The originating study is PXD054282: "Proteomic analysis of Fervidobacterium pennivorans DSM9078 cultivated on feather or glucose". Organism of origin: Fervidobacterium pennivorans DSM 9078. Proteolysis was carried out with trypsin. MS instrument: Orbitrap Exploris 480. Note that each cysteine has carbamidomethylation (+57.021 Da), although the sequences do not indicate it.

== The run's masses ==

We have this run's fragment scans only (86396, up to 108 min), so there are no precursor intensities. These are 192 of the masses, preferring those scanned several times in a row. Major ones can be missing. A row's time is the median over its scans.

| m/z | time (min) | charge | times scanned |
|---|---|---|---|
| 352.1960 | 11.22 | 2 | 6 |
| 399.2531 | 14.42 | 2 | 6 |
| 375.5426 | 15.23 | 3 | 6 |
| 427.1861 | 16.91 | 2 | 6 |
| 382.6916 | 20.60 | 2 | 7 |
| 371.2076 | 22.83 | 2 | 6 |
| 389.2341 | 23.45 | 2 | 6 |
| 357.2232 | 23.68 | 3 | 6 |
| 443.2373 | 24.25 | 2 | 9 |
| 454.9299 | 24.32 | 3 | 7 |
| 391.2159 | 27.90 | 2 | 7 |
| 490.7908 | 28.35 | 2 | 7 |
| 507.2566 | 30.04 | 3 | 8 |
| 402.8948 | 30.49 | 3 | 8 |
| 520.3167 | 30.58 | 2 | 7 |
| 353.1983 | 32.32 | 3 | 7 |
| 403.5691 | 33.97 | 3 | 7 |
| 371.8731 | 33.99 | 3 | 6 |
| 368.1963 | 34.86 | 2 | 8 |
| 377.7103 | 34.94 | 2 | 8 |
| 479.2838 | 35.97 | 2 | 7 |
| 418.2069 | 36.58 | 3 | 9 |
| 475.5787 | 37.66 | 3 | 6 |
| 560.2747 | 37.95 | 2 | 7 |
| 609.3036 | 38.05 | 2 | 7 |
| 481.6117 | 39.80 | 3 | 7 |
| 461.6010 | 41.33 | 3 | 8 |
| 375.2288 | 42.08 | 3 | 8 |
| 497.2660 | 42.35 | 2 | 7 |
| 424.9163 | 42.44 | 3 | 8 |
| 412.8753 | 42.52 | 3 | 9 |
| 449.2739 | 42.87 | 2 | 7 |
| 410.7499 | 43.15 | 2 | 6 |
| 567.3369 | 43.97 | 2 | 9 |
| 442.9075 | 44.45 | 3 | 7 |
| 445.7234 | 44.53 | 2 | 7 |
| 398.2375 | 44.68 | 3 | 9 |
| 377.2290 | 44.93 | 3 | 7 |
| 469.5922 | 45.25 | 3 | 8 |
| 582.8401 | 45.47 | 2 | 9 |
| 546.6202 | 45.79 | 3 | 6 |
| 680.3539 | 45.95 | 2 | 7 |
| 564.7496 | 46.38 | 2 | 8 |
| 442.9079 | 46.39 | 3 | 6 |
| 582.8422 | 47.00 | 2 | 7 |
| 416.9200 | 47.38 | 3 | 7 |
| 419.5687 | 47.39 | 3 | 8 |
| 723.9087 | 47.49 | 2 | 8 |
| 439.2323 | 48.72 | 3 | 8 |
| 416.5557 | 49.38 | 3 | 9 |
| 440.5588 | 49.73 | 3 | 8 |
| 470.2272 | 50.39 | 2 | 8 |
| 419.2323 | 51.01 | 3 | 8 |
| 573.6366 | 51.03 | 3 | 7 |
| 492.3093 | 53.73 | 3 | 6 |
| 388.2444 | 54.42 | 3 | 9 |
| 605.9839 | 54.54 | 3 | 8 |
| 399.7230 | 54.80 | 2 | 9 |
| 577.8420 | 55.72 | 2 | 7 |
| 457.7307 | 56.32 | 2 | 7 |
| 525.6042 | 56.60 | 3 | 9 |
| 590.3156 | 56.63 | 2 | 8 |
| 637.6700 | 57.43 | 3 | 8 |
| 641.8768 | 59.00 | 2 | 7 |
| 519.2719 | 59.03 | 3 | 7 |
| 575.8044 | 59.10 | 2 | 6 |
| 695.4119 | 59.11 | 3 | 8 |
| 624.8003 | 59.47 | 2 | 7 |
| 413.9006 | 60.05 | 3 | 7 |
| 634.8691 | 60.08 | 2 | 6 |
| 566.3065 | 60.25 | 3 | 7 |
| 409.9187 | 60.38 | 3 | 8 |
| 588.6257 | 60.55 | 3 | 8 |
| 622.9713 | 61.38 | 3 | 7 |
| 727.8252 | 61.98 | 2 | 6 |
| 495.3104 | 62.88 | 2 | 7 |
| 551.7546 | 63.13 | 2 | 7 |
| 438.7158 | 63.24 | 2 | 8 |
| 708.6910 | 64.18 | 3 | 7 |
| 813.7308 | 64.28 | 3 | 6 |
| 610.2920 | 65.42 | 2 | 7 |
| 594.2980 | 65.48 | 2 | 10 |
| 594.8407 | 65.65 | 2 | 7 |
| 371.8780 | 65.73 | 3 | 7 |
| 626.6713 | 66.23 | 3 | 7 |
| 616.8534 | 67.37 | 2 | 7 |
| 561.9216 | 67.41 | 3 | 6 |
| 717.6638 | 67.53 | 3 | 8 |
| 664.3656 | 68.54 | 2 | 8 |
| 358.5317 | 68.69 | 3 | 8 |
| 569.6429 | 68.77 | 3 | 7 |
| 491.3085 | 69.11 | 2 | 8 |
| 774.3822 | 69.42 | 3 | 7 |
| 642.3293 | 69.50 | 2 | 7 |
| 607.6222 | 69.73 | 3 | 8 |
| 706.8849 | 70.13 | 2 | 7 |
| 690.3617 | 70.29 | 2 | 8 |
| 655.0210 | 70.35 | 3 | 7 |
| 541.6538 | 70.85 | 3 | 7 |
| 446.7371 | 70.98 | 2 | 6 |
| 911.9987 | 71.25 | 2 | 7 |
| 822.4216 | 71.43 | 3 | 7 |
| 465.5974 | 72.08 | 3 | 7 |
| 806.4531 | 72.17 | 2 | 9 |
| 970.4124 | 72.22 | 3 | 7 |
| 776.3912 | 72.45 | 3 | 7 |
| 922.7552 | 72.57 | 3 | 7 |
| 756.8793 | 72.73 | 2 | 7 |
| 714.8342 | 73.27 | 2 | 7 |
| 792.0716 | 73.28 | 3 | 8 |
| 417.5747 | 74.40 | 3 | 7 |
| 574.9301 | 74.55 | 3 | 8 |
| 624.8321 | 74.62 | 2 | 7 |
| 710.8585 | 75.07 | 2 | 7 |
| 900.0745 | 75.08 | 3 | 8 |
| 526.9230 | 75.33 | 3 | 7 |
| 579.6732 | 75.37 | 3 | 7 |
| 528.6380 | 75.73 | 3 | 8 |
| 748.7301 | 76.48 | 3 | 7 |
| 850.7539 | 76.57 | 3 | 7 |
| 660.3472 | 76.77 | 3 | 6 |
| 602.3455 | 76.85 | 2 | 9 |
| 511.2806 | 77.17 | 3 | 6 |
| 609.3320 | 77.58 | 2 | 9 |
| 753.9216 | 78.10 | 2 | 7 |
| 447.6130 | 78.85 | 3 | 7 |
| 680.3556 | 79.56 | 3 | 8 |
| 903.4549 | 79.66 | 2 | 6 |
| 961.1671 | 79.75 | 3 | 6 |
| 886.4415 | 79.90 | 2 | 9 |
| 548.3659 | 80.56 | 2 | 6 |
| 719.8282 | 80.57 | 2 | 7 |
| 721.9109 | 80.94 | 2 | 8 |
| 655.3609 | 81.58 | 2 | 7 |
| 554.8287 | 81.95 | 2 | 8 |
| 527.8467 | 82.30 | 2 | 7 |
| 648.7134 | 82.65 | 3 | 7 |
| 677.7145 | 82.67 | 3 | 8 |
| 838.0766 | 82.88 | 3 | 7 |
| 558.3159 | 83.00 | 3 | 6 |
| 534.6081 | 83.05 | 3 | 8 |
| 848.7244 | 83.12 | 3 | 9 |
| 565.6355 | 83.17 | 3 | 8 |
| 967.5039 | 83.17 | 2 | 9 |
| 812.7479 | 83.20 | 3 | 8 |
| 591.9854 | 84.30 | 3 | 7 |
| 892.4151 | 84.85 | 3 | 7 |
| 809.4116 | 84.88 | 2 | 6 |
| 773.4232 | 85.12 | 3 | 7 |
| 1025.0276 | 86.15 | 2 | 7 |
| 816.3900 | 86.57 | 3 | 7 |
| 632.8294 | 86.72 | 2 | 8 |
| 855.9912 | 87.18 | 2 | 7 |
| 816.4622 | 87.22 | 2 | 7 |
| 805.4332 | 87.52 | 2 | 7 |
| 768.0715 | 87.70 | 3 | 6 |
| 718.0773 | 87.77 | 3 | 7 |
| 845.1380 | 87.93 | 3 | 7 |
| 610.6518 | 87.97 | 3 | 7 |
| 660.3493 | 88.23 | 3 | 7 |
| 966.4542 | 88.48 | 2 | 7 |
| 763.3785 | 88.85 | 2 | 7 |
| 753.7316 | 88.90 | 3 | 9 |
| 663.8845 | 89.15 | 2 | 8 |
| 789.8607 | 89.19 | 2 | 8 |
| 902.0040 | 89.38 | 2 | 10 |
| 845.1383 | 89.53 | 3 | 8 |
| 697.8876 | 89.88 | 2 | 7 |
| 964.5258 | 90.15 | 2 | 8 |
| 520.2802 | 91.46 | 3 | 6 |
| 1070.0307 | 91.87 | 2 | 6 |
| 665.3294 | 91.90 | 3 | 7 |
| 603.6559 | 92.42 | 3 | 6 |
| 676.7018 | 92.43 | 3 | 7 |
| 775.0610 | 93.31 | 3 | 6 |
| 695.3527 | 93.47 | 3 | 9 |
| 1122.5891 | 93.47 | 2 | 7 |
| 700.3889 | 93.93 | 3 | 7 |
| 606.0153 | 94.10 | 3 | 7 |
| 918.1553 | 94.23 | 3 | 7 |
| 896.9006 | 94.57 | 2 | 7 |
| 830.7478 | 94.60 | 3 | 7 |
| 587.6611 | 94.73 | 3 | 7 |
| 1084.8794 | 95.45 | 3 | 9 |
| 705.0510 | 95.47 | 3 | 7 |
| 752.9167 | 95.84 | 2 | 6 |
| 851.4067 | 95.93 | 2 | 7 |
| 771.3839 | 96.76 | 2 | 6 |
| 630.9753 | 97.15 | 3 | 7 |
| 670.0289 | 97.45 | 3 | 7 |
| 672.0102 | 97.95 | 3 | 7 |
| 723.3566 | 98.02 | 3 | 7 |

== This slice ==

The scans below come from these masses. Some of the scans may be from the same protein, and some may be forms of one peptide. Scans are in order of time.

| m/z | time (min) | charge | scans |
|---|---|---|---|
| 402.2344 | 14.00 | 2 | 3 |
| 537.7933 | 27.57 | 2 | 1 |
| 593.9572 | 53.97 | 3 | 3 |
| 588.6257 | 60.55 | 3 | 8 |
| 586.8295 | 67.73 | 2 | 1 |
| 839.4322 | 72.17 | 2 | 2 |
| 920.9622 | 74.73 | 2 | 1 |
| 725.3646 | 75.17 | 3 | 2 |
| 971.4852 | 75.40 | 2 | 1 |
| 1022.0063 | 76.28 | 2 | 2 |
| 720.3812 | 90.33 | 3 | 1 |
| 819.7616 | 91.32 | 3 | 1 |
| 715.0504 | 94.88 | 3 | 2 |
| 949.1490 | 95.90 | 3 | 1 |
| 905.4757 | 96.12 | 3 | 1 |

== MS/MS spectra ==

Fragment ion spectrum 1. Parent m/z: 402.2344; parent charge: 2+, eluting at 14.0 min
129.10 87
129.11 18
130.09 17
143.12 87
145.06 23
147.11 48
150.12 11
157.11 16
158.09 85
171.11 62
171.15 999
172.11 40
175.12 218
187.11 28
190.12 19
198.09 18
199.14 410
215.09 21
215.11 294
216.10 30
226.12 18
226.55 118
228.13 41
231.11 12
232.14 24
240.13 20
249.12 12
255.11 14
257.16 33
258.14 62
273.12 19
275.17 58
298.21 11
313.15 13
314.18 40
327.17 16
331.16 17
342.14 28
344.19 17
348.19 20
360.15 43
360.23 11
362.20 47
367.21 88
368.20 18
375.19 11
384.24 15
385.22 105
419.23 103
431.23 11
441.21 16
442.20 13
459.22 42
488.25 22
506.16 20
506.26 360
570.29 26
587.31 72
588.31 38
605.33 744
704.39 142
Fragment ions:
m/z 147.11: y1
m/z 275.17: y2
m/z 362.20: y3
m/z 419.23: y4
m/z 506.26: y5
m/z 605.33: y6
m/z 704.39: y7
m/z 199.14: b2
m/z 298.21: b3
m/z 129.10: y1-H2O
m/z 130.09: y1-NH3
m/z 257.16: y2-H2O
m/z 258.14: y2-NH3
m/z 344.19: y3-H2O
m/z 488.25: y5-H2O
m/z 587.31: y6-H2O
m/z 171.15: a2
m/z 145.06: int(SG)
m/z 187.11: int(VS)
m/z 198.09: int(SQ-H2O)
m/z 216.10: int(SQ)
m/z 273.12: int(GSQ)
m/z 331.16: int(VSGS)
m/z 360.15: int(SGSQ)
Proposed peptides:
- VVVSGSQK, 99%

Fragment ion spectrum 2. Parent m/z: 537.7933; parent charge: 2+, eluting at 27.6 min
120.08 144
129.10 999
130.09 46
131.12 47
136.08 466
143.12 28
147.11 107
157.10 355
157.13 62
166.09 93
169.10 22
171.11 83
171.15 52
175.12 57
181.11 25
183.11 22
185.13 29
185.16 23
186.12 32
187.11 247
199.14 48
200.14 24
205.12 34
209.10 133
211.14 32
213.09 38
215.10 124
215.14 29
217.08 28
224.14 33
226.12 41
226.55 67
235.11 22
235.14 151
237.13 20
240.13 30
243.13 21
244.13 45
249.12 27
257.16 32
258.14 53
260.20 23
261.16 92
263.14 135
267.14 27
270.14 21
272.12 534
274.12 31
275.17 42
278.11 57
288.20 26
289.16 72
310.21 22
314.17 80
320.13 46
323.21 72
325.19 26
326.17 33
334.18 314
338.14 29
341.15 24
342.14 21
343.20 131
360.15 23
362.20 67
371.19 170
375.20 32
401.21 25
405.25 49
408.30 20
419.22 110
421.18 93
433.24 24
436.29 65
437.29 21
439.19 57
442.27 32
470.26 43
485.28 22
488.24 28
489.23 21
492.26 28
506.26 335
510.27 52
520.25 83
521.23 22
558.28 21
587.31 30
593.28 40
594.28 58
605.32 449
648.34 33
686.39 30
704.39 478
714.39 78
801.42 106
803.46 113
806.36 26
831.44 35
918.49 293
Relative to scan 1, the neutral mass is about 271.12 Da heavier. The peaks in common include scan 1's y1, y2, y3, y4, y5, y6 and y7. Shifted by that mass: that scan's b2 to 470.26 (b5 here).
Fragment ions:
m/z 147.11: y1
m/z 275.17: y2
m/z 362.20: y3
m/z 419.22: y4
m/z 506.26: y5
m/z 605.32: y6
m/z 704.39: y7
m/z 803.46: y8
m/z 918.49: y9
m/z 157.10: b2
m/z 272.12: b3
m/z 371.19: b4
m/z 470.26: b5
m/z 130.09: y1-NH3
m/z 257.16: y2-H2O
m/z 258.14: y2-NH3
m/z 401.21: y4-H2O
m/z 488.24: y5-H2O
m/z 489.23: y5-NH3
m/z 587.31: y6-H2O
m/z 686.39: y7-H2O
m/z 129.10: a2
m/z 244.13: a3
m/z 343.20: a4
m/z 169.10: int(VS-H2O)
m/z 171.15: int(VV-CO)
m/z 187.11: int(VS)
m/z 199.14: int(VV)
m/z 215.10: int(VD)
m/z 314.17: int(VDV)
m/z 360.15: int(SGSQ)
Proposed peptides:
- GVDVVVSGSQK, 99%

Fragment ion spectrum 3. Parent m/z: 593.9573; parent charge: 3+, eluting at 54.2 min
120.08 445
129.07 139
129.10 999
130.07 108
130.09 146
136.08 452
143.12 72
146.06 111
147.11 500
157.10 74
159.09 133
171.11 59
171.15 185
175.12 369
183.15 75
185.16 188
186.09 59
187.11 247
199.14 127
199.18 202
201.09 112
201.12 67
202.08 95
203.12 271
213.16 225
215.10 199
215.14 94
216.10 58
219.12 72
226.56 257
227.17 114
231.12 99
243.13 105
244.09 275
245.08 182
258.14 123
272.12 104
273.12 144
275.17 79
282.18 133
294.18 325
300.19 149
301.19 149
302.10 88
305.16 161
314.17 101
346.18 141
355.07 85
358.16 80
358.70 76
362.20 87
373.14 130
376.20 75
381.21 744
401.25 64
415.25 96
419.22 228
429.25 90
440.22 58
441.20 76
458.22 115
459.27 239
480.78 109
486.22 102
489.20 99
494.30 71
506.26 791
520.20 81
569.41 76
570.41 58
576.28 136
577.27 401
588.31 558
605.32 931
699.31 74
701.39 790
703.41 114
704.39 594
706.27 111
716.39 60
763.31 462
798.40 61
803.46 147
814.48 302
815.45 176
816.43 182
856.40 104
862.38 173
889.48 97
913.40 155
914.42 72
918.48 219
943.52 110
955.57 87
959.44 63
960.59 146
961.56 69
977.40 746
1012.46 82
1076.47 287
Relative to scan 2, the neutral mass is about 705.28 Da heavier. Recurring here: scan 2's y2, y3, y4, y5, y6, y7, y8 and y9. Shifted by that mass: scan 2's b2 to 862.38 (b7 here), b3 to 977.40 (b8 here), b4 to 1076.47 (b9 here).
Fragment ions:
m/z 147.11: y1
m/z 275.17: y2
m/z 362.20: y3
m/z 419.22: y4
m/z 506.26: y5
m/z 605.32: y6
m/z 704.39: y7
m/z 803.46: y8
m/z 918.48: y9
m/z 520.20: b4
m/z 763.31: b6
m/z 862.38: b7
m/z 977.40: b8
m/z 489.20: b8(2+)
m/z 1076.47: b9
m/z 129.10: y1-H2O
m/z 130.09: y1-NH3
m/z 258.14: y2-NH3
m/z 699.31: b6-CH4SO
m/z 913.40: b8-CH4SO
m/z 272.12: int(GVD)
m/z 273.12: int(GSQ)
m/z 314.17: int(VDV)
m/z 159.09: imm(W)
Proposed peptides:
- KM(+15.99)DEWGVDVVVSGSQK, 90%
- KMDEW(+15.99)GVDVVVSGSQK, 5%
Same sequence; the site is what is uncertain.

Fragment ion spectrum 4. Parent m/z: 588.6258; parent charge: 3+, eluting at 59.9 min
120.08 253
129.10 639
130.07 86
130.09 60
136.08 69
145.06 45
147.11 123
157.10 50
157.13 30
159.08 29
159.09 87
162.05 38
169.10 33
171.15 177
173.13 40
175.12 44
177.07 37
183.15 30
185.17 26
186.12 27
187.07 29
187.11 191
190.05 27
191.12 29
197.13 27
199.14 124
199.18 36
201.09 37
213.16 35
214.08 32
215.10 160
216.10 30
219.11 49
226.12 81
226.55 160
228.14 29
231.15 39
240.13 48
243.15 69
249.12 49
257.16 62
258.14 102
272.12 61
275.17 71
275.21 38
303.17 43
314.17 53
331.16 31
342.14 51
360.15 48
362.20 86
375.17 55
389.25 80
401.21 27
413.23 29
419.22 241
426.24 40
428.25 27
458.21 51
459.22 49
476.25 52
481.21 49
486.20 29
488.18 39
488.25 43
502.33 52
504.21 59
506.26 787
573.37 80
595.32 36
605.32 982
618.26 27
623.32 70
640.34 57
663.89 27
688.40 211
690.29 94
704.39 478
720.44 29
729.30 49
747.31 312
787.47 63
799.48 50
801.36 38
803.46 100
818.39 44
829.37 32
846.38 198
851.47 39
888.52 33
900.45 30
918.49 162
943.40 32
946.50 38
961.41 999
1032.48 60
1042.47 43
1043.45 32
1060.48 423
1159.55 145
Against scan 3, the neutral mass is about 15.99 Da lighter. Recurring here: that scan's y2, y3, y4, y5, y6, y7, y8 and y9. Moved by the same mass, divided by the ion's charge: scan 3's b4 to 504.21, b6 to 747.31, b7 to 846.38, b8 to 961.41, b8(2+) to 481.21.
Fragment ions:
m/z 147.11: y1
m/z 275.17: y2
m/z 362.20: y3
m/z 419.22: y4
m/z 506.26: y5
m/z 605.32: y6
m/z 303.17: y6(2+)
m/z 704.39: y7
m/z 803.46: y8
m/z 918.49: y9
m/z 818.39: y15(2+)
m/z 375.17: b3
m/z 504.21: b4
m/z 690.29: b5
m/z 747.31: b6
m/z 846.38: b7
m/z 961.41: b8
m/z 481.21: b8(2+)
m/z 1060.48: b9
m/z 1159.55: b10
m/z 129.10: y1-H2O
m/z 130.09: y1-NH3
m/z 257.16: y2-H2O
m/z 258.14: y2-NH3
m/z 401.21: y4-H2O
m/z 488.25: y5-H2O
m/z 486.20: b4-H2O
m/z 729.30: b6-H2O
m/z 943.40: b8-H2O
m/z 1042.47: b9-H2O
m/z 1043.45: b9-NH3
m/z 1032.48: a9
m/z 145.06: int(SG)
m/z 157.10: int(GV)
m/z 169.10: int(VS-H2O)
m/z 171.15: int(VV-CO)
m/z 187.11: int(VS)
m/z 199.14: int(VV)
m/z 215.10: int(VD)
m/z 272.12: int(GVD)
m/z 314.17: int(VDV)
m/z 331.16: int(VSGS)
m/z 360.15: int(SGSQ)
m/z 488.18: int(DEWG)
m/z 159.09: imm(W)
Proposed peptides:
- KMDEWGVDVVVSGSQK, 99%

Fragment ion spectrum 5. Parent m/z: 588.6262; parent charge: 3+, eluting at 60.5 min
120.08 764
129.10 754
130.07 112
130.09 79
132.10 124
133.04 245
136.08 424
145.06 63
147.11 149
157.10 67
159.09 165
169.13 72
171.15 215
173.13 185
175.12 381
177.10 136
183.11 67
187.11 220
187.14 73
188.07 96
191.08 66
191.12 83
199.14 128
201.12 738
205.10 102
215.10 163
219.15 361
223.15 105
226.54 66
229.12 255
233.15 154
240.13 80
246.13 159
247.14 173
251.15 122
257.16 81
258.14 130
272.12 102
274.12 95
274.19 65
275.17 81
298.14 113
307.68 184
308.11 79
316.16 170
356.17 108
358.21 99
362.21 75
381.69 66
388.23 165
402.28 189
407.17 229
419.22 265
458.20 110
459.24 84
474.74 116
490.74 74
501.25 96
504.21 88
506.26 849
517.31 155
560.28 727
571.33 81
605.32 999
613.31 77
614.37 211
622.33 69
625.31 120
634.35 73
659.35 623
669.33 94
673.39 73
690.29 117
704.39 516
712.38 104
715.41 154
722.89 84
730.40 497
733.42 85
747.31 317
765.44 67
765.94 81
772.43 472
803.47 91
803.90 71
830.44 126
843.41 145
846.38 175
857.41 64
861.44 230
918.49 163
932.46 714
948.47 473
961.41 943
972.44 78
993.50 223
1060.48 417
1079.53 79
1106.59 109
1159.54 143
Same precursor as scan 4. Recurring here: scan 4's y2, y3, y4, y5, y6, y7, y8 and y9.
Fragment ions:
m/z 147.11: y1
m/z 275.17: y2
m/z 362.21: y3
m/z 419.22: y4
m/z 506.26: y5
m/z 605.32: y6
m/z 704.39: y7
m/z 803.47: y8
m/z 918.49: y9
m/z 504.21: b4
m/z 690.29: b5
m/z 747.31: b6
m/z 846.38: b7
m/z 961.41: b8
m/z 1060.48: b9
m/z 1159.54: b10
m/z 129.10: y1-H2O
m/z 130.09: y1-NH3
m/z 257.16: y2-H2O
m/z 258.14: y2-NH3
m/z 272.12: int(GVD)
m/z 458.20: int(WGVD)
m/z 159.09: imm(W)
Proposed peptides:
- KMDEWGVDVVVSGSQK, 99%

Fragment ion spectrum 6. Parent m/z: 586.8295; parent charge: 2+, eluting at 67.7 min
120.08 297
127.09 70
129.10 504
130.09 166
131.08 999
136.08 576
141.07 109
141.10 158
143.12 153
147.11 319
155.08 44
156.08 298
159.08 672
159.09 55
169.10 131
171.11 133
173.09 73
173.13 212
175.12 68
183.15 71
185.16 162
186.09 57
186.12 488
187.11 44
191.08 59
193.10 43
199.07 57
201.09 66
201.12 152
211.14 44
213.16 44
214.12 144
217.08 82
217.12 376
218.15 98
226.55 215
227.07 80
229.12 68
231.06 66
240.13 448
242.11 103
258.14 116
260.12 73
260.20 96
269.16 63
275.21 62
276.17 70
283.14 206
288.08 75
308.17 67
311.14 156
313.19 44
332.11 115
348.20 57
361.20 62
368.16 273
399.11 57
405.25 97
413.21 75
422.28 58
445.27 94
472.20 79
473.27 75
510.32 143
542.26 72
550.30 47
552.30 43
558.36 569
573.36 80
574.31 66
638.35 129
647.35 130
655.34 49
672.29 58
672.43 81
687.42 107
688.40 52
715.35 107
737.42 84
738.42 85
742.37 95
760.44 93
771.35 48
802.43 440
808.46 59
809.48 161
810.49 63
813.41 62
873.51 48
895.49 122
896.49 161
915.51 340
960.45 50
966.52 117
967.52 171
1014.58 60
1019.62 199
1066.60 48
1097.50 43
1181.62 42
Fragment ions:
m/z 147.11: y1
m/z 218.15: y2
m/z 445.27: y4
m/z 802.43: y7
m/z 915.51: y8
m/z 1014.58: y9
m/z 159.08: b2
m/z 258.14: b3
m/z 129.10: y1-H2O
m/z 130.09: y1-NH3
m/z 201.12: y2-NH3
m/z 141.07: b2-H2O
m/z 240.13: b3-H2O
m/z 131.08: a2
Proposed peptides:
- GTVIDLENIAK, 99%

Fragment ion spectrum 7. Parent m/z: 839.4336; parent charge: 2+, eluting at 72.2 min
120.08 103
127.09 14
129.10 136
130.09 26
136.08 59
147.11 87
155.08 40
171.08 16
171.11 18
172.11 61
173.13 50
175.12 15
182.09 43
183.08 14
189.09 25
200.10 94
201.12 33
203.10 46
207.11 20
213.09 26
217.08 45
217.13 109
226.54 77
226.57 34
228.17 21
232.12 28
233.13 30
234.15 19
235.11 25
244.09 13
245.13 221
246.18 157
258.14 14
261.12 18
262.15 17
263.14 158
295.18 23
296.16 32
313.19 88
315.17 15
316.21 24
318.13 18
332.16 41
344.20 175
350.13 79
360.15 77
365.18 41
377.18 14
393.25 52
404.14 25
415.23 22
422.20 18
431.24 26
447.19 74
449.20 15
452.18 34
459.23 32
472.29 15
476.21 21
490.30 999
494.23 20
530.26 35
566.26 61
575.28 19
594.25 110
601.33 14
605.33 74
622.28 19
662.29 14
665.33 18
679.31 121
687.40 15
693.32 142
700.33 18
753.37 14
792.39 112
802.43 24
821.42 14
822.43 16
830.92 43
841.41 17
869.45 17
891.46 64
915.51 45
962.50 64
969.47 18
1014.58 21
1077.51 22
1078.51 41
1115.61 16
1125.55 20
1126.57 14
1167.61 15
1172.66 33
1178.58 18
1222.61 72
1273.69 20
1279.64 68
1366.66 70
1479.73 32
Against scan 6, the neutral mass is about 505.21 Da heavier. The peaks in common include scan 6's y1, y7, y8 and y9.
Fragment ions:
m/z 147.11: y1
m/z 687.40: y6
m/z 802.43: y7
m/z 915.51: y8
m/z 1014.58: y9
m/z 1115.61: y10
m/z 1172.66: y11
m/z 1273.69: y12
m/z 217.08: b2
m/z 318.13: b3
m/z 129.10: y1-H2O
m/z 130.09: y1-NH3
m/z 201.12: y2-NH3
m/z 189.09: a2
m/z 830.92: precursor-NH3(2+)
Proposed peptides:
- SETSTGTVIDLENIAK, 90%

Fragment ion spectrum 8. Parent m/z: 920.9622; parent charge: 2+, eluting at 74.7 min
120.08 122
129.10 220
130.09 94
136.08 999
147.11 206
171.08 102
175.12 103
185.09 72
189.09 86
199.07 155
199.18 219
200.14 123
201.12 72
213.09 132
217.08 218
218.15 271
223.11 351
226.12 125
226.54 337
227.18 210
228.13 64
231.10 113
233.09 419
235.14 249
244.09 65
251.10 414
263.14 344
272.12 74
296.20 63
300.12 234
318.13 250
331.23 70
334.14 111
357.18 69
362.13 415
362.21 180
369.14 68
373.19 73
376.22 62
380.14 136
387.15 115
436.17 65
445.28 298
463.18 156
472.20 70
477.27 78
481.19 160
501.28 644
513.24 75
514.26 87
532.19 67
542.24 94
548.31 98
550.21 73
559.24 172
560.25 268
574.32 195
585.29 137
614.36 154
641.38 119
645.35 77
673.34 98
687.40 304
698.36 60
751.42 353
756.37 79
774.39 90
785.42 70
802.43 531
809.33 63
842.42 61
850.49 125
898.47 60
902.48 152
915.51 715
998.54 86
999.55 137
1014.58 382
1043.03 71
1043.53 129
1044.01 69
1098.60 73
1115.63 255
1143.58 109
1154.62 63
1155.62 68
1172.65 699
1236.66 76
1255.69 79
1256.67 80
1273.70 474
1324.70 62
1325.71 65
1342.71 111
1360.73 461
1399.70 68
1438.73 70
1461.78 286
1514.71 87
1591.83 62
Relative to scan 7, the neutral mass is about 163.06 Da heavier. Shared peaks include that scan's y1, y6, y7, y8, y9, y10, y11 and y12. Shifted by that mass: that scan's b2 to 380.14 (b3 here), b3 to 481.19 (b4 here).
Fragment ions:
m/z 147.11: y1
m/z 218.15: y2
m/z 331.23: y3
m/z 574.32: y5
m/z 687.40: y6
m/z 802.43: y7
m/z 915.51: y8
m/z 1014.58: y9
m/z 1115.63: y10
m/z 1172.65: y11
m/z 1273.70: y12
m/z 1360.73: y13
m/z 1461.78: y14
m/z 251.10: b2
m/z 380.14: b3
m/z 481.19: b4
m/z 129.10: y1-H2O
m/z 130.09: y1-NH3
m/z 200.14: y2-H2O
m/z 201.12: y2-NH3
m/z 1098.60: y10-NH3
m/z 1155.62: y11-NH3
m/z 1255.69: y12-H2O
m/z 1256.67: y12-NH3
m/z 1342.71: y13-H2O
m/z 233.09: b2-H2O
m/z 362.13: b3-H2O
m/z 463.18: b4-H2O
m/z 550.21: b5-H2O
m/z 809.33: b8-H2O
m/z 223.11: a2
m/z 171.08: int(TS-H2O)
m/z 189.09: int(TS)
m/z 199.07: int(SE-H2O)
m/z 213.09: int(ET-H2O)
m/z 217.08: int(SE)
m/z 228.13: int(NI)
m/z 231.10: int(ET)
m/z 244.09: int(EN)
m/z 300.12: int(SET-H2O)
m/z 318.13: int(SET)
m/z 357.18: int(LEN)
m/z 136.08: imm(Y)
Proposed peptides:
- YSETSTGTVIDLENIAK, 99%

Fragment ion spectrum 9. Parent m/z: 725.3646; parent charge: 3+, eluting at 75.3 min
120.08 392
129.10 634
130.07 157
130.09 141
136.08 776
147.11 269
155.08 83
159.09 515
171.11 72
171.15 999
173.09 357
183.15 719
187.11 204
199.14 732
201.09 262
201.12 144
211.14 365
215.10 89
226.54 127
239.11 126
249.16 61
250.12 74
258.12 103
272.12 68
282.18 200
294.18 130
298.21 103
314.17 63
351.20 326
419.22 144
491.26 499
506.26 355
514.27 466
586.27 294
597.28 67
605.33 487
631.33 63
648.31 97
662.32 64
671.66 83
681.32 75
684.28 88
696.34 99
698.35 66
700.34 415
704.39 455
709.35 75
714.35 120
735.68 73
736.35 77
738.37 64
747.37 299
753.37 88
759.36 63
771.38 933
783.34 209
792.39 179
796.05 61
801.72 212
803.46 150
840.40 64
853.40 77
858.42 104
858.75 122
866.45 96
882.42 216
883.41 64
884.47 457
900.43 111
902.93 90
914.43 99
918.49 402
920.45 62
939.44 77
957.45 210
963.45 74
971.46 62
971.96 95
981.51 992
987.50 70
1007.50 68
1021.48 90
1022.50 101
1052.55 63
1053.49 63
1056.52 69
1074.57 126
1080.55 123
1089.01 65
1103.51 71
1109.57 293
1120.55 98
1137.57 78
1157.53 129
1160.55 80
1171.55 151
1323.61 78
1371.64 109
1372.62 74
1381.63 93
Against scan 5, this peptide measures about 410.22 Da heavier. Shared peaks include scan 5's y1, y4, y5, y6, y7, y8 and y9. Moved by the same mass: that scan's b4 to 914.43 (b8 here), b6 to 1157.53 (b10 here).
Fragment ions:
m/z 147.11: y1
m/z 419.22: y4
m/z 506.26: y5
m/z 605.33: y6
m/z 704.39: y7
m/z 803.46: y8
m/z 918.49: y9
m/z 1074.57: y11
m/z 987.50: y18(2+)
m/z 201.09: b2
m/z 914.43: b8
m/z 1157.53: b10
m/z 129.10: y1-H2O
m/z 130.09: y1-NH3
m/z 173.09: a2
m/z 272.12: int(GVD)
m/z 298.21: int(VVV)
m/z 314.17: int(VDV)
m/z 714.35: int(PLKMDE)
m/z 159.09: imm(W)
Proposed peptides:
- AEPLKMDEWGVDVVVSGSQK, 99%

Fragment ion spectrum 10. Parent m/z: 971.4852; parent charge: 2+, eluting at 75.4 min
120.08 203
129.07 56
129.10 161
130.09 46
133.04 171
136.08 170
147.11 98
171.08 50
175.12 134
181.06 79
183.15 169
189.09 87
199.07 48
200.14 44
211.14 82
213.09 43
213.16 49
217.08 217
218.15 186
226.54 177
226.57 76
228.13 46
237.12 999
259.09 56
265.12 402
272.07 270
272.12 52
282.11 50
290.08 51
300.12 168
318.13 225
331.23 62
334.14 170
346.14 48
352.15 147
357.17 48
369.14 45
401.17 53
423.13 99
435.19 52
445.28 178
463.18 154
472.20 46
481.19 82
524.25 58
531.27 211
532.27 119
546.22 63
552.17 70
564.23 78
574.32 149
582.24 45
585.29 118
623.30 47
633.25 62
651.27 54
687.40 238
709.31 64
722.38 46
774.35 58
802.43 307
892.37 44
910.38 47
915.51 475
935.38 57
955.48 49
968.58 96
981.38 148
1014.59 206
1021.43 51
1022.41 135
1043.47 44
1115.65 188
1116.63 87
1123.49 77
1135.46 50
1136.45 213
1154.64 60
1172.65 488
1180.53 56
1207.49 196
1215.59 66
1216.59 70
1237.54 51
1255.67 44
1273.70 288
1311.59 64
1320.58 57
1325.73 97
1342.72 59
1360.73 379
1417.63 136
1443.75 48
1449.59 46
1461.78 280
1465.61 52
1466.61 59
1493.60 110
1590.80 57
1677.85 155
Against scan 8, the neutral mass is about 101.05 Da heavier. Recurring here: scan 8's y6, y7, y8, y9, y11, y12, y13 and y14. Moved by the same mass: scan 8's b2 to 352.15 (b3 here), b3 to 481.19 (b4 here), b4 to 582.24 (b5 here).
Fragment ions:
m/z 147.11: y1
m/z 218.15: y2
m/z 331.23: y3
m/z 445.28: y4
m/z 574.32: y5
m/z 687.40: y6
m/z 802.43: y7
m/z 915.51: y8
m/z 1014.59: y9
m/z 1172.65: y11
m/z 1273.70: y12
m/z 1360.73: y13
m/z 1461.78: y14
m/z 1677.85: y16
m/z 265.12: b2
m/z 352.15: b3
m/z 481.19: b4
m/z 582.24: b5
m/z 129.10: y1-H2O
m/z 130.09: y1-NH3
m/z 200.14: y2-H2O
m/z 1154.64: y11-H2O
m/z 1342.72: y13-H2O
m/z 334.14: b3-H2O
m/z 463.18: b4-H2O
m/z 564.23: b5-H2O
m/z 651.27: b6-H2O
m/z 910.38: b9-H2O
m/z 237.12: a2
m/z 171.08: int(TS-H2O)
m/z 189.09: int(TS)
m/z 199.07: int(SE-H2O)
m/z 213.16: int(VI)
m/z 217.08: int(SE)
m/z 228.13: int(NI)
m/z 300.12: int(SET-H2O)
m/z 318.13: int(SET)
m/z 357.17: int(LEN)
m/z 472.20: int(DLEN)
m/z 136.08: imm(Y)
Proposed peptides:
- TYSETSTGTVIDLENIAK, 99%

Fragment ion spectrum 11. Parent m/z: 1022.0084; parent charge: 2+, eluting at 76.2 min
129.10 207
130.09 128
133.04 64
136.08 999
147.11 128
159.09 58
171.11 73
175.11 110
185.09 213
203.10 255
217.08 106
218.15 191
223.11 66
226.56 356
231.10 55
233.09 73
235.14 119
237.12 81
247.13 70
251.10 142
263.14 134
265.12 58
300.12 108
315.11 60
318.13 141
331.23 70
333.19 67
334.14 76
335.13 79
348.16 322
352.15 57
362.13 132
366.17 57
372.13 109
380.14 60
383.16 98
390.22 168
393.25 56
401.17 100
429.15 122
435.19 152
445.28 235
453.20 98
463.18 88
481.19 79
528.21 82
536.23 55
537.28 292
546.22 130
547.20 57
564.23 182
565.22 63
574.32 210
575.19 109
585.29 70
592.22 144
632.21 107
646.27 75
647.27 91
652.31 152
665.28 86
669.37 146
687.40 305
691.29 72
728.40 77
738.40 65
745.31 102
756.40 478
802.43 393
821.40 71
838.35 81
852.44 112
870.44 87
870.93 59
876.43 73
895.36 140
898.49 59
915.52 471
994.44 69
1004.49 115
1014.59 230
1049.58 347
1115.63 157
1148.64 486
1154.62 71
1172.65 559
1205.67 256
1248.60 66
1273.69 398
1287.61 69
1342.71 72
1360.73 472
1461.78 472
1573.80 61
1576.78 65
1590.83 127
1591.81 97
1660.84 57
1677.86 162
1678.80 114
Relative to scan 10, this peptide measures about 101.05 Da heavier. The peaks in common include that scan's y7, y8, y9, y11, y12, y13, y14 and y16. Moved by the same mass: that scan's b2 to 366.17 (b3 here), b3 to 453.20 (b4 here).
Fragment ions:
m/z 147.11: y1
m/z 218.15: y2
m/z 331.23: y3
m/z 445.28: y4
m/z 574.32: y5
m/z 687.40: y6
m/z 802.43: y7
m/z 915.52: y8
m/z 1014.59: y9
m/z 1115.63: y10
m/z 1172.65: y11
m/z 1273.69: y12
m/z 1360.73: y13
m/z 1461.78: y14
m/z 1590.83: y15
m/z 1677.86: y16
m/z 203.10: b2
m/z 366.17: b3
m/z 453.20: b4
m/z 129.10: y1-H2O
m/z 130.09: y1-NH3
m/z 898.49: y8-NH3
m/z 1342.71: y13-H2O
m/z 1573.80: y15-NH3
m/z 1660.84: y16-NH3
m/z 185.09: b2-H2O
m/z 348.16: b3-H2O
m/z 435.19: b4-H2O
m/z 564.23: b5-H2O
m/z 665.28: b6-H2O
m/z 175.11: a2
m/z 217.08: int(SE)
m/z 223.11: int(YS-CO)
m/z 231.10: int(ET)
m/z 233.09: int(YS-H2O)
m/z 237.12: int(TY-CO)
m/z 251.10: int(YS)
m/z 265.12: int(TY)
m/z 300.12: int(SET-H2O)
m/z 318.13: int(SET)
m/z 334.14: int(TYS-H2O)
m/z 352.15: int(TYS)
m/z 362.13: int(YSE-H2O)
m/z 380.14: int(YSE)
m/z 481.19: int(TYSE)
m/z 136.08: imm(Y)
Proposed peptides:
- TTYSETSTGTVIDLENIAK, 99%

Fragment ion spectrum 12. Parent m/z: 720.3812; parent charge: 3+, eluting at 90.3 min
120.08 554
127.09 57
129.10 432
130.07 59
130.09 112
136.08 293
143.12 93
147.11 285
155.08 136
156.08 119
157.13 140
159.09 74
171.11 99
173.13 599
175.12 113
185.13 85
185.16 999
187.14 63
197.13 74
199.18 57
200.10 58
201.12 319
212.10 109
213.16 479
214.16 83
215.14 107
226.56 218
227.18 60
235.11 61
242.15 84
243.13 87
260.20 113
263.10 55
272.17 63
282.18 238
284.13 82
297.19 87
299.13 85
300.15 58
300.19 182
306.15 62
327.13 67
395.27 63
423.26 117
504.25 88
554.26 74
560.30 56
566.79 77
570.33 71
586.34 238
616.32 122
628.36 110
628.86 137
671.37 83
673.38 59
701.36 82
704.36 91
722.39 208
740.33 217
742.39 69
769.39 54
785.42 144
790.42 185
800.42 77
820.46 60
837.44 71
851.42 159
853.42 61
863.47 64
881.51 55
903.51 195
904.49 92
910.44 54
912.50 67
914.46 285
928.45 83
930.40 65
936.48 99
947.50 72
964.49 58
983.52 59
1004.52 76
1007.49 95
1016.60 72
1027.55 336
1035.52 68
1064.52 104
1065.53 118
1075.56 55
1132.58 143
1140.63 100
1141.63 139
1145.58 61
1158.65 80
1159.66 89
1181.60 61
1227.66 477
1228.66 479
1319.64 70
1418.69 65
Fragment ions:
m/z 147.11: y1
m/z 560.30: y5
m/z 673.38: y6
m/z 820.46: y7
m/z 1158.65: y11
m/z 628.36: y12(2+)
m/z 800.42: b15(2+)
m/z 129.10: y1-H2O
m/z 130.09: y1-NH3
m/z 1140.63: y11-H2O
m/z 1141.63: y11-NH3
m/z 120.08: imm(F)
m/z 159.09: imm(W)
m/z 628.86: y12(2+) 13C
m/z 1159.66: y11 13C
Proposed peptides:
- GSQKGWM(+15.99)LPPGLAFIAINDK, 45%

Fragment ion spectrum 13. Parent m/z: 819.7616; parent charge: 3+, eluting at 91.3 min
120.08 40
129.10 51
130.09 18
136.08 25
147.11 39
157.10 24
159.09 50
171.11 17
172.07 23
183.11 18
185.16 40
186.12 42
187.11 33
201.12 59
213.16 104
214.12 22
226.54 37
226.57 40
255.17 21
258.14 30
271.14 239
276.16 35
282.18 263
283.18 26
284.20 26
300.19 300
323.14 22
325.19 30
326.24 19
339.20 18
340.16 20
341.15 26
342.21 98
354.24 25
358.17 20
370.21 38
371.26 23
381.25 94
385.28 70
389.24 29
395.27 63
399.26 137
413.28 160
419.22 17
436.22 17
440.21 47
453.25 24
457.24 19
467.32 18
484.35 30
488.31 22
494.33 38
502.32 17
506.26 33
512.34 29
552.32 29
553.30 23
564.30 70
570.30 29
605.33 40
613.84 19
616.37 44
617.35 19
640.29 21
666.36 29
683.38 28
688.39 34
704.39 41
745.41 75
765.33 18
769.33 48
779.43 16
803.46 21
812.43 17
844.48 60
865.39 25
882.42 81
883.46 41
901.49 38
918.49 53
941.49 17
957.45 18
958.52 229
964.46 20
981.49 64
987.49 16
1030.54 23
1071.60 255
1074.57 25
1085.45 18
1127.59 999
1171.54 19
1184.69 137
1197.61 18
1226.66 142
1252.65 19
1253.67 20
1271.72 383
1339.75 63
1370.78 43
Against scan 9, this peptide measures about 283.19 Da heavier. Shared peaks include that scan's y4, y5, y6, y7, y8, y9, y11 and y18(2+). Moved by the same mass: that scan's b8 to 1197.61 (b11 here).
Fragment ions:
m/z 147.11: y1
m/z 419.22: y4
m/z 506.26: y5
m/z 605.33: y6
m/z 704.39: y7
m/z 803.46: y8
m/z 918.49: y9
m/z 1074.57: y11
m/z 882.42: y16(2+)
m/z 987.49: y18(2+)
m/z 171.11: b2
m/z 284.20: b3
m/z 1197.61: b11
m/z 129.10: y1-H2O
m/z 130.09: y1-NH3
m/z 258.14: y2-NH3
m/z 159.09: imm(W)
Proposed peptides:
- GLLAEPLKMDEWGVDVVVSGSQK, 90%

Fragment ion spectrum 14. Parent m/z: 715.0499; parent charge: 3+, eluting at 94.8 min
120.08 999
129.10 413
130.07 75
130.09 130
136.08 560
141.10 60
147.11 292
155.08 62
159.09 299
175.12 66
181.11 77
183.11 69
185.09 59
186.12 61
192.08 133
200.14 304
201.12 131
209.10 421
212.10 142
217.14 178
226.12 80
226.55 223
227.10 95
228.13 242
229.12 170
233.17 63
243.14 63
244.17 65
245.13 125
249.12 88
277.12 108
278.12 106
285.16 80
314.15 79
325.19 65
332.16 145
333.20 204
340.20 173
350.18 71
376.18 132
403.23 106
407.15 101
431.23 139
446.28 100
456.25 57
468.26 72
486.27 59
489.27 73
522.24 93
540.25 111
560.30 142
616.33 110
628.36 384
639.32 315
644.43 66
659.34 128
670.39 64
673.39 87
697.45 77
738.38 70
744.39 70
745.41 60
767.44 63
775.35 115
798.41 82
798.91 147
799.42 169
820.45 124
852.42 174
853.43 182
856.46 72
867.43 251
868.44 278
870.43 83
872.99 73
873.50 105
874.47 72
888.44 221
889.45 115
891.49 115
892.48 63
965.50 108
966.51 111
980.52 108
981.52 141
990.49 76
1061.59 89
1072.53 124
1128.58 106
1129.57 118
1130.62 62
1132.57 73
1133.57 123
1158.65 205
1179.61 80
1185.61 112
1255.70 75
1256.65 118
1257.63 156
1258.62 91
Fragment ions:
m/z 147.11: y1
m/z 376.18: y3
m/z 489.27: y4
m/z 245.13: y4(2+)
m/z 560.30: y5
m/z 673.39: y6
m/z 820.45: y7
m/z 891.49: y8
m/z 1061.59: y10
m/z 1158.65: y11
m/z 1255.70: y12
m/z 628.36: y12(2+)
m/z 775.35: b7
m/z 888.44: b8
m/z 129.10: y1-H2O
m/z 130.09: y1-NH3
m/z 874.47: y8-NH3
m/z 314.15: b6-NH3(2+)
m/z 870.43: b8-H2O
m/z 990.49: b19-NH3(2+)
m/z 403.23: int(AFIA)
m/z 486.27: int(PGLAF)
m/z 120.08: imm(F)
m/z 159.09: imm(W)
Proposed peptides:
- GSQKGWMLPPGLAFIAINDK, 99%

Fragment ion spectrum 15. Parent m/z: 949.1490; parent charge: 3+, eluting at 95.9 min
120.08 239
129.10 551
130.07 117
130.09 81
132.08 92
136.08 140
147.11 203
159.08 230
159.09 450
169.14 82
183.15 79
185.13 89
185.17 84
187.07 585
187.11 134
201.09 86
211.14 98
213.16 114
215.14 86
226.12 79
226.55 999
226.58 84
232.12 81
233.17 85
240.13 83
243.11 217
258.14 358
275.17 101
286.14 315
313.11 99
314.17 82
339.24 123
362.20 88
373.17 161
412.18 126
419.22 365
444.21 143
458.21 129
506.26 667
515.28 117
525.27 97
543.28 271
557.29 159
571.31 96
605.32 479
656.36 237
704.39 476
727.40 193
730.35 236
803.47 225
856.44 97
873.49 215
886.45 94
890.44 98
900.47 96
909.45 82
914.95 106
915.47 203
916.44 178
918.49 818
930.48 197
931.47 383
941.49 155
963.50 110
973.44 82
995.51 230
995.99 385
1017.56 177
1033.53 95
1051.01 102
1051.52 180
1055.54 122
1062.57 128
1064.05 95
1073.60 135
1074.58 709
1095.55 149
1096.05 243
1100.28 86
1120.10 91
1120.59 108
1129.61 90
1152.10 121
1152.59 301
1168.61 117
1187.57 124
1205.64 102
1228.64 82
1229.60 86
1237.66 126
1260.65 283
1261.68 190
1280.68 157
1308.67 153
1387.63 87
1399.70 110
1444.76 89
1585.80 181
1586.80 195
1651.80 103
Against scan 3, this peptide measures about 1065.58 Da heavier. The peaks in common include scan 3's y2, y3, y4, y5, y6, y7, y8 and y9. Moved by the same mass: that scan's b4 to 1585.80 (b15 here).
Fragment ions:
m/z 147.11: y1
m/z 275.17: y2
m/z 362.20: y3
m/z 419.22: y4
m/z 506.26: y5
m/z 605.32: y6
m/z 704.39: y7
m/z 803.47: y8
m/z 918.49: y9
m/z 1017.56: y10
m/z 1074.58: y11
m/z 1260.65: y12
m/z 890.44: y16(2+)
m/z 995.51: y18(2+)
m/z 1095.55: y20(2+)
m/z 1152.10: y21(2+)
m/z 1280.68: y24(2+)
m/z 187.07: b2
m/z 286.14: b3
m/z 373.17: b4
m/z 543.28: b6
m/z 656.36: b7
m/z 727.40: b8
m/z 856.44: b9
m/z 1585.80: b15
m/z 886.45: b16(2+)
m/z 914.95: b17(2+)
m/z 129.10: y1-H2O
m/z 130.09: y1-NH3
m/z 900.47: y9-H2O
m/z 963.50: y18-CH4SO(2+)
m/z 1051.01: y19-H2O(2+)
m/z 1051.52: y19-NH3(2+)
m/z 1228.64: y23-NH3(2+)
m/z 412.18: b5-H2O
m/z 525.27: b6-H2O
m/z 159.08: a2
m/z 258.14: a3
m/z 515.28: a6
m/z 183.15: int(PL-CO)
m/z 185.13: int(LA)
m/z 187.11: int(VS)
m/z 201.09: int(AE)
m/z 211.14: int(PL)
m/z 314.17: int(LAE)
m/z 339.24: int(PLK)
m/z 159.09: imm(W)
m/z 1152.59: y21(2+) 13C
m/z 1586.80: b15 13C
Proposed peptides:
- DAVSGLLAEPLKM(+15.99)DEWGVDVVVSGSQK, 98%

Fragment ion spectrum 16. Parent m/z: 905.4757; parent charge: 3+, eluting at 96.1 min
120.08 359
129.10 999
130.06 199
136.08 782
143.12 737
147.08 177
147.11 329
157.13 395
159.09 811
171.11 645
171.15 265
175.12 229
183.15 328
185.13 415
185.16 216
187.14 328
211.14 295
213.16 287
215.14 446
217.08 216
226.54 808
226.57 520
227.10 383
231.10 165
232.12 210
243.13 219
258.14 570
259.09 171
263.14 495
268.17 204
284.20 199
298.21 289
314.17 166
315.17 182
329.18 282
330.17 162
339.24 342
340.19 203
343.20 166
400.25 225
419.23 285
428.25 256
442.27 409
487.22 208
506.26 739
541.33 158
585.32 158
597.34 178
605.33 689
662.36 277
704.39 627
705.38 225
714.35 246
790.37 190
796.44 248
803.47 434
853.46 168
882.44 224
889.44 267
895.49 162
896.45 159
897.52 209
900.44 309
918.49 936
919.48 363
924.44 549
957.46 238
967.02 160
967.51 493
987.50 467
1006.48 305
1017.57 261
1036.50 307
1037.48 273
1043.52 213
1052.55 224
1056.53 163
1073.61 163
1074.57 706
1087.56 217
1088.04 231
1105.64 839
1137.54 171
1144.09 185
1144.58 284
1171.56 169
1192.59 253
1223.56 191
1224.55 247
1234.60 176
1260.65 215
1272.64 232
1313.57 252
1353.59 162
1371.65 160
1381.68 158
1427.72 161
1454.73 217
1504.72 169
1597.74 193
Relative to scan 13, the neutral mass is about 257.14 Da heavier. Shared peaks include that scan's y5, y6, y7, y8, y9, y11, y16(2+) and y18(2+). Shifted by that mass: scan 13's b2 to 428.25 (b5 here), b3 to 541.33 (b6 here), b11 to 1454.73 (b14 here).
Fragment ions:
m/z 147.11: y1
m/z 419.23: y4
m/z 506.26: y5
m/z 605.33: y6
m/z 704.39: y7
m/z 803.47: y8
m/z 918.49: y9
m/z 1017.57: y10
m/z 1074.57: y11
m/z 1260.65: y12
m/z 1504.72: y14
m/z 882.44: y16(2+)
m/z 987.50: y18(2+)
m/z 1087.56: y20(2+)
m/z 1144.09: y21(2+)
m/z 1272.64: y24(2+)
m/z 171.11: b2
m/z 258.14: b3
m/z 315.17: b4
m/z 428.25: b5
m/z 541.33: b6
m/z 1454.73: b14
m/z 129.10: y1-H2O
m/z 1043.52: y19-NH3(2+)
m/z 597.34: b12-NH3(2+)
m/z 143.12: a2
m/z 400.25: a5
m/z 284.20: int(GLL)
m/z 298.21: int(LLA)
m/z 314.17: int(LAE)
m/z 339.24: int(PLK)
m/z 340.19: int(EPL)
m/z 343.20: int(VVSG)
m/z 714.35: int(PLKMDE)
m/z 159.09: imm(W)
m/z 1144.58: y21(2+) 13C
Proposed peptides:
- AVSGLLAEPLKMDEWGVDVVVSGSQK, 99%

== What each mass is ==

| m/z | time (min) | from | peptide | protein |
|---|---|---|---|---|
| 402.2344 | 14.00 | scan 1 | VVVSGSQK | Serine-pyruvate aminotransferase/archaeal aspartate aminotransferase (H9UAE0) |
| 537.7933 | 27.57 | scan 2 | GVDVVVSGSQK | Serine-pyruvate aminotransferase/archaeal aspartate aminotransferase (H9UAE0) |
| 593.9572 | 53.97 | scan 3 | KM(+15.99)DEWGVDVVVSGSQK (site uncertain) | Serine-pyruvate aminotransferase/archaeal aspartate aminotransferase (H9UAE0) |
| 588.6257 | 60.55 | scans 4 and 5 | KMDEWGVDVVVSGSQK | Serine-pyruvate aminotransferase/archaeal aspartate aminotransferase (H9UAE0) |
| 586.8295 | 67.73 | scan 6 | GTVIDLENIAK | Serine-pyruvate aminotransferase/archaeal aspartate aminotransferase (H9UAE0) |
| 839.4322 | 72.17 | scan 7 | SETSTGTVIDLENIAK | Serine-pyruvate aminotransferase/archaeal aspartate aminotransferase (H9UAE0) |
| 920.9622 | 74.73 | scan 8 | YSETSTGTVIDLENIAK | Serine-pyruvate aminotransferase/archaeal aspartate aminotransferase (H9UAE0) |
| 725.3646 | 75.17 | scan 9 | AEPLKMDEWGVDVVVSGSQK | Serine-pyruvate aminotransferase/archaeal aspartate aminotransferase (H9UAE0) |
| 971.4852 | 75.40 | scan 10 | TYSETSTGTVIDLENIAK | Serine-pyruvate aminotransferase/archaeal aspartate aminotransferase (H9UAE0) |
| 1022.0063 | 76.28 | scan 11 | TTYSETSTGTVIDLENIAK | Serine-pyruvate aminotransferase/archaeal aspartate aminotransferase (H9UAE0) |
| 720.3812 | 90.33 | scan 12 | GSQKGWM(+15.99)LPPGLAFIAINDK (only a guess) | Serine-pyruvate aminotransferase/archaeal aspartate aminotransferase (H9UAE0), if the peptide is right |
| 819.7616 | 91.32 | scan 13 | GLLAEPLKMDEWGVDVVVSGSQK | Serine-pyruvate aminotransferase/archaeal aspartate aminotransferase (H9UAE0) |
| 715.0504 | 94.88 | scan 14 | GSQKGWMLPPGLAFIAINDK | Serine-pyruvate aminotransferase/archaeal aspartate aminotransferase (H9UAE0) |
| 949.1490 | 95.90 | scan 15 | DAVSGLLAEPLKM(+15.99)DEWGVDVVVSGSQK | Serine-pyruvate aminotransferase/archaeal aspartate aminotransferase (H9UAE0) |
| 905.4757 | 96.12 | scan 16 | AVSGLLAEPLKMDEWGVDVVVSGSQK | Serine-pyruvate aminotransferase/archaeal aspartate aminotransferase (H9UAE0) |

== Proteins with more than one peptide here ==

- Scans 1, 2, 3, 4, 5, 6, 7, 8, 9, 10, 11, 13, 14, 15 and 16: 13 peptides of Serine-pyruvate aminotransferase/archaeal aspartate aminotransferase (Ferpe_0342, H9UAE0). These scans cover residues 135-153 and 165-207 of its 380 residues. Scan 12 may belong here too.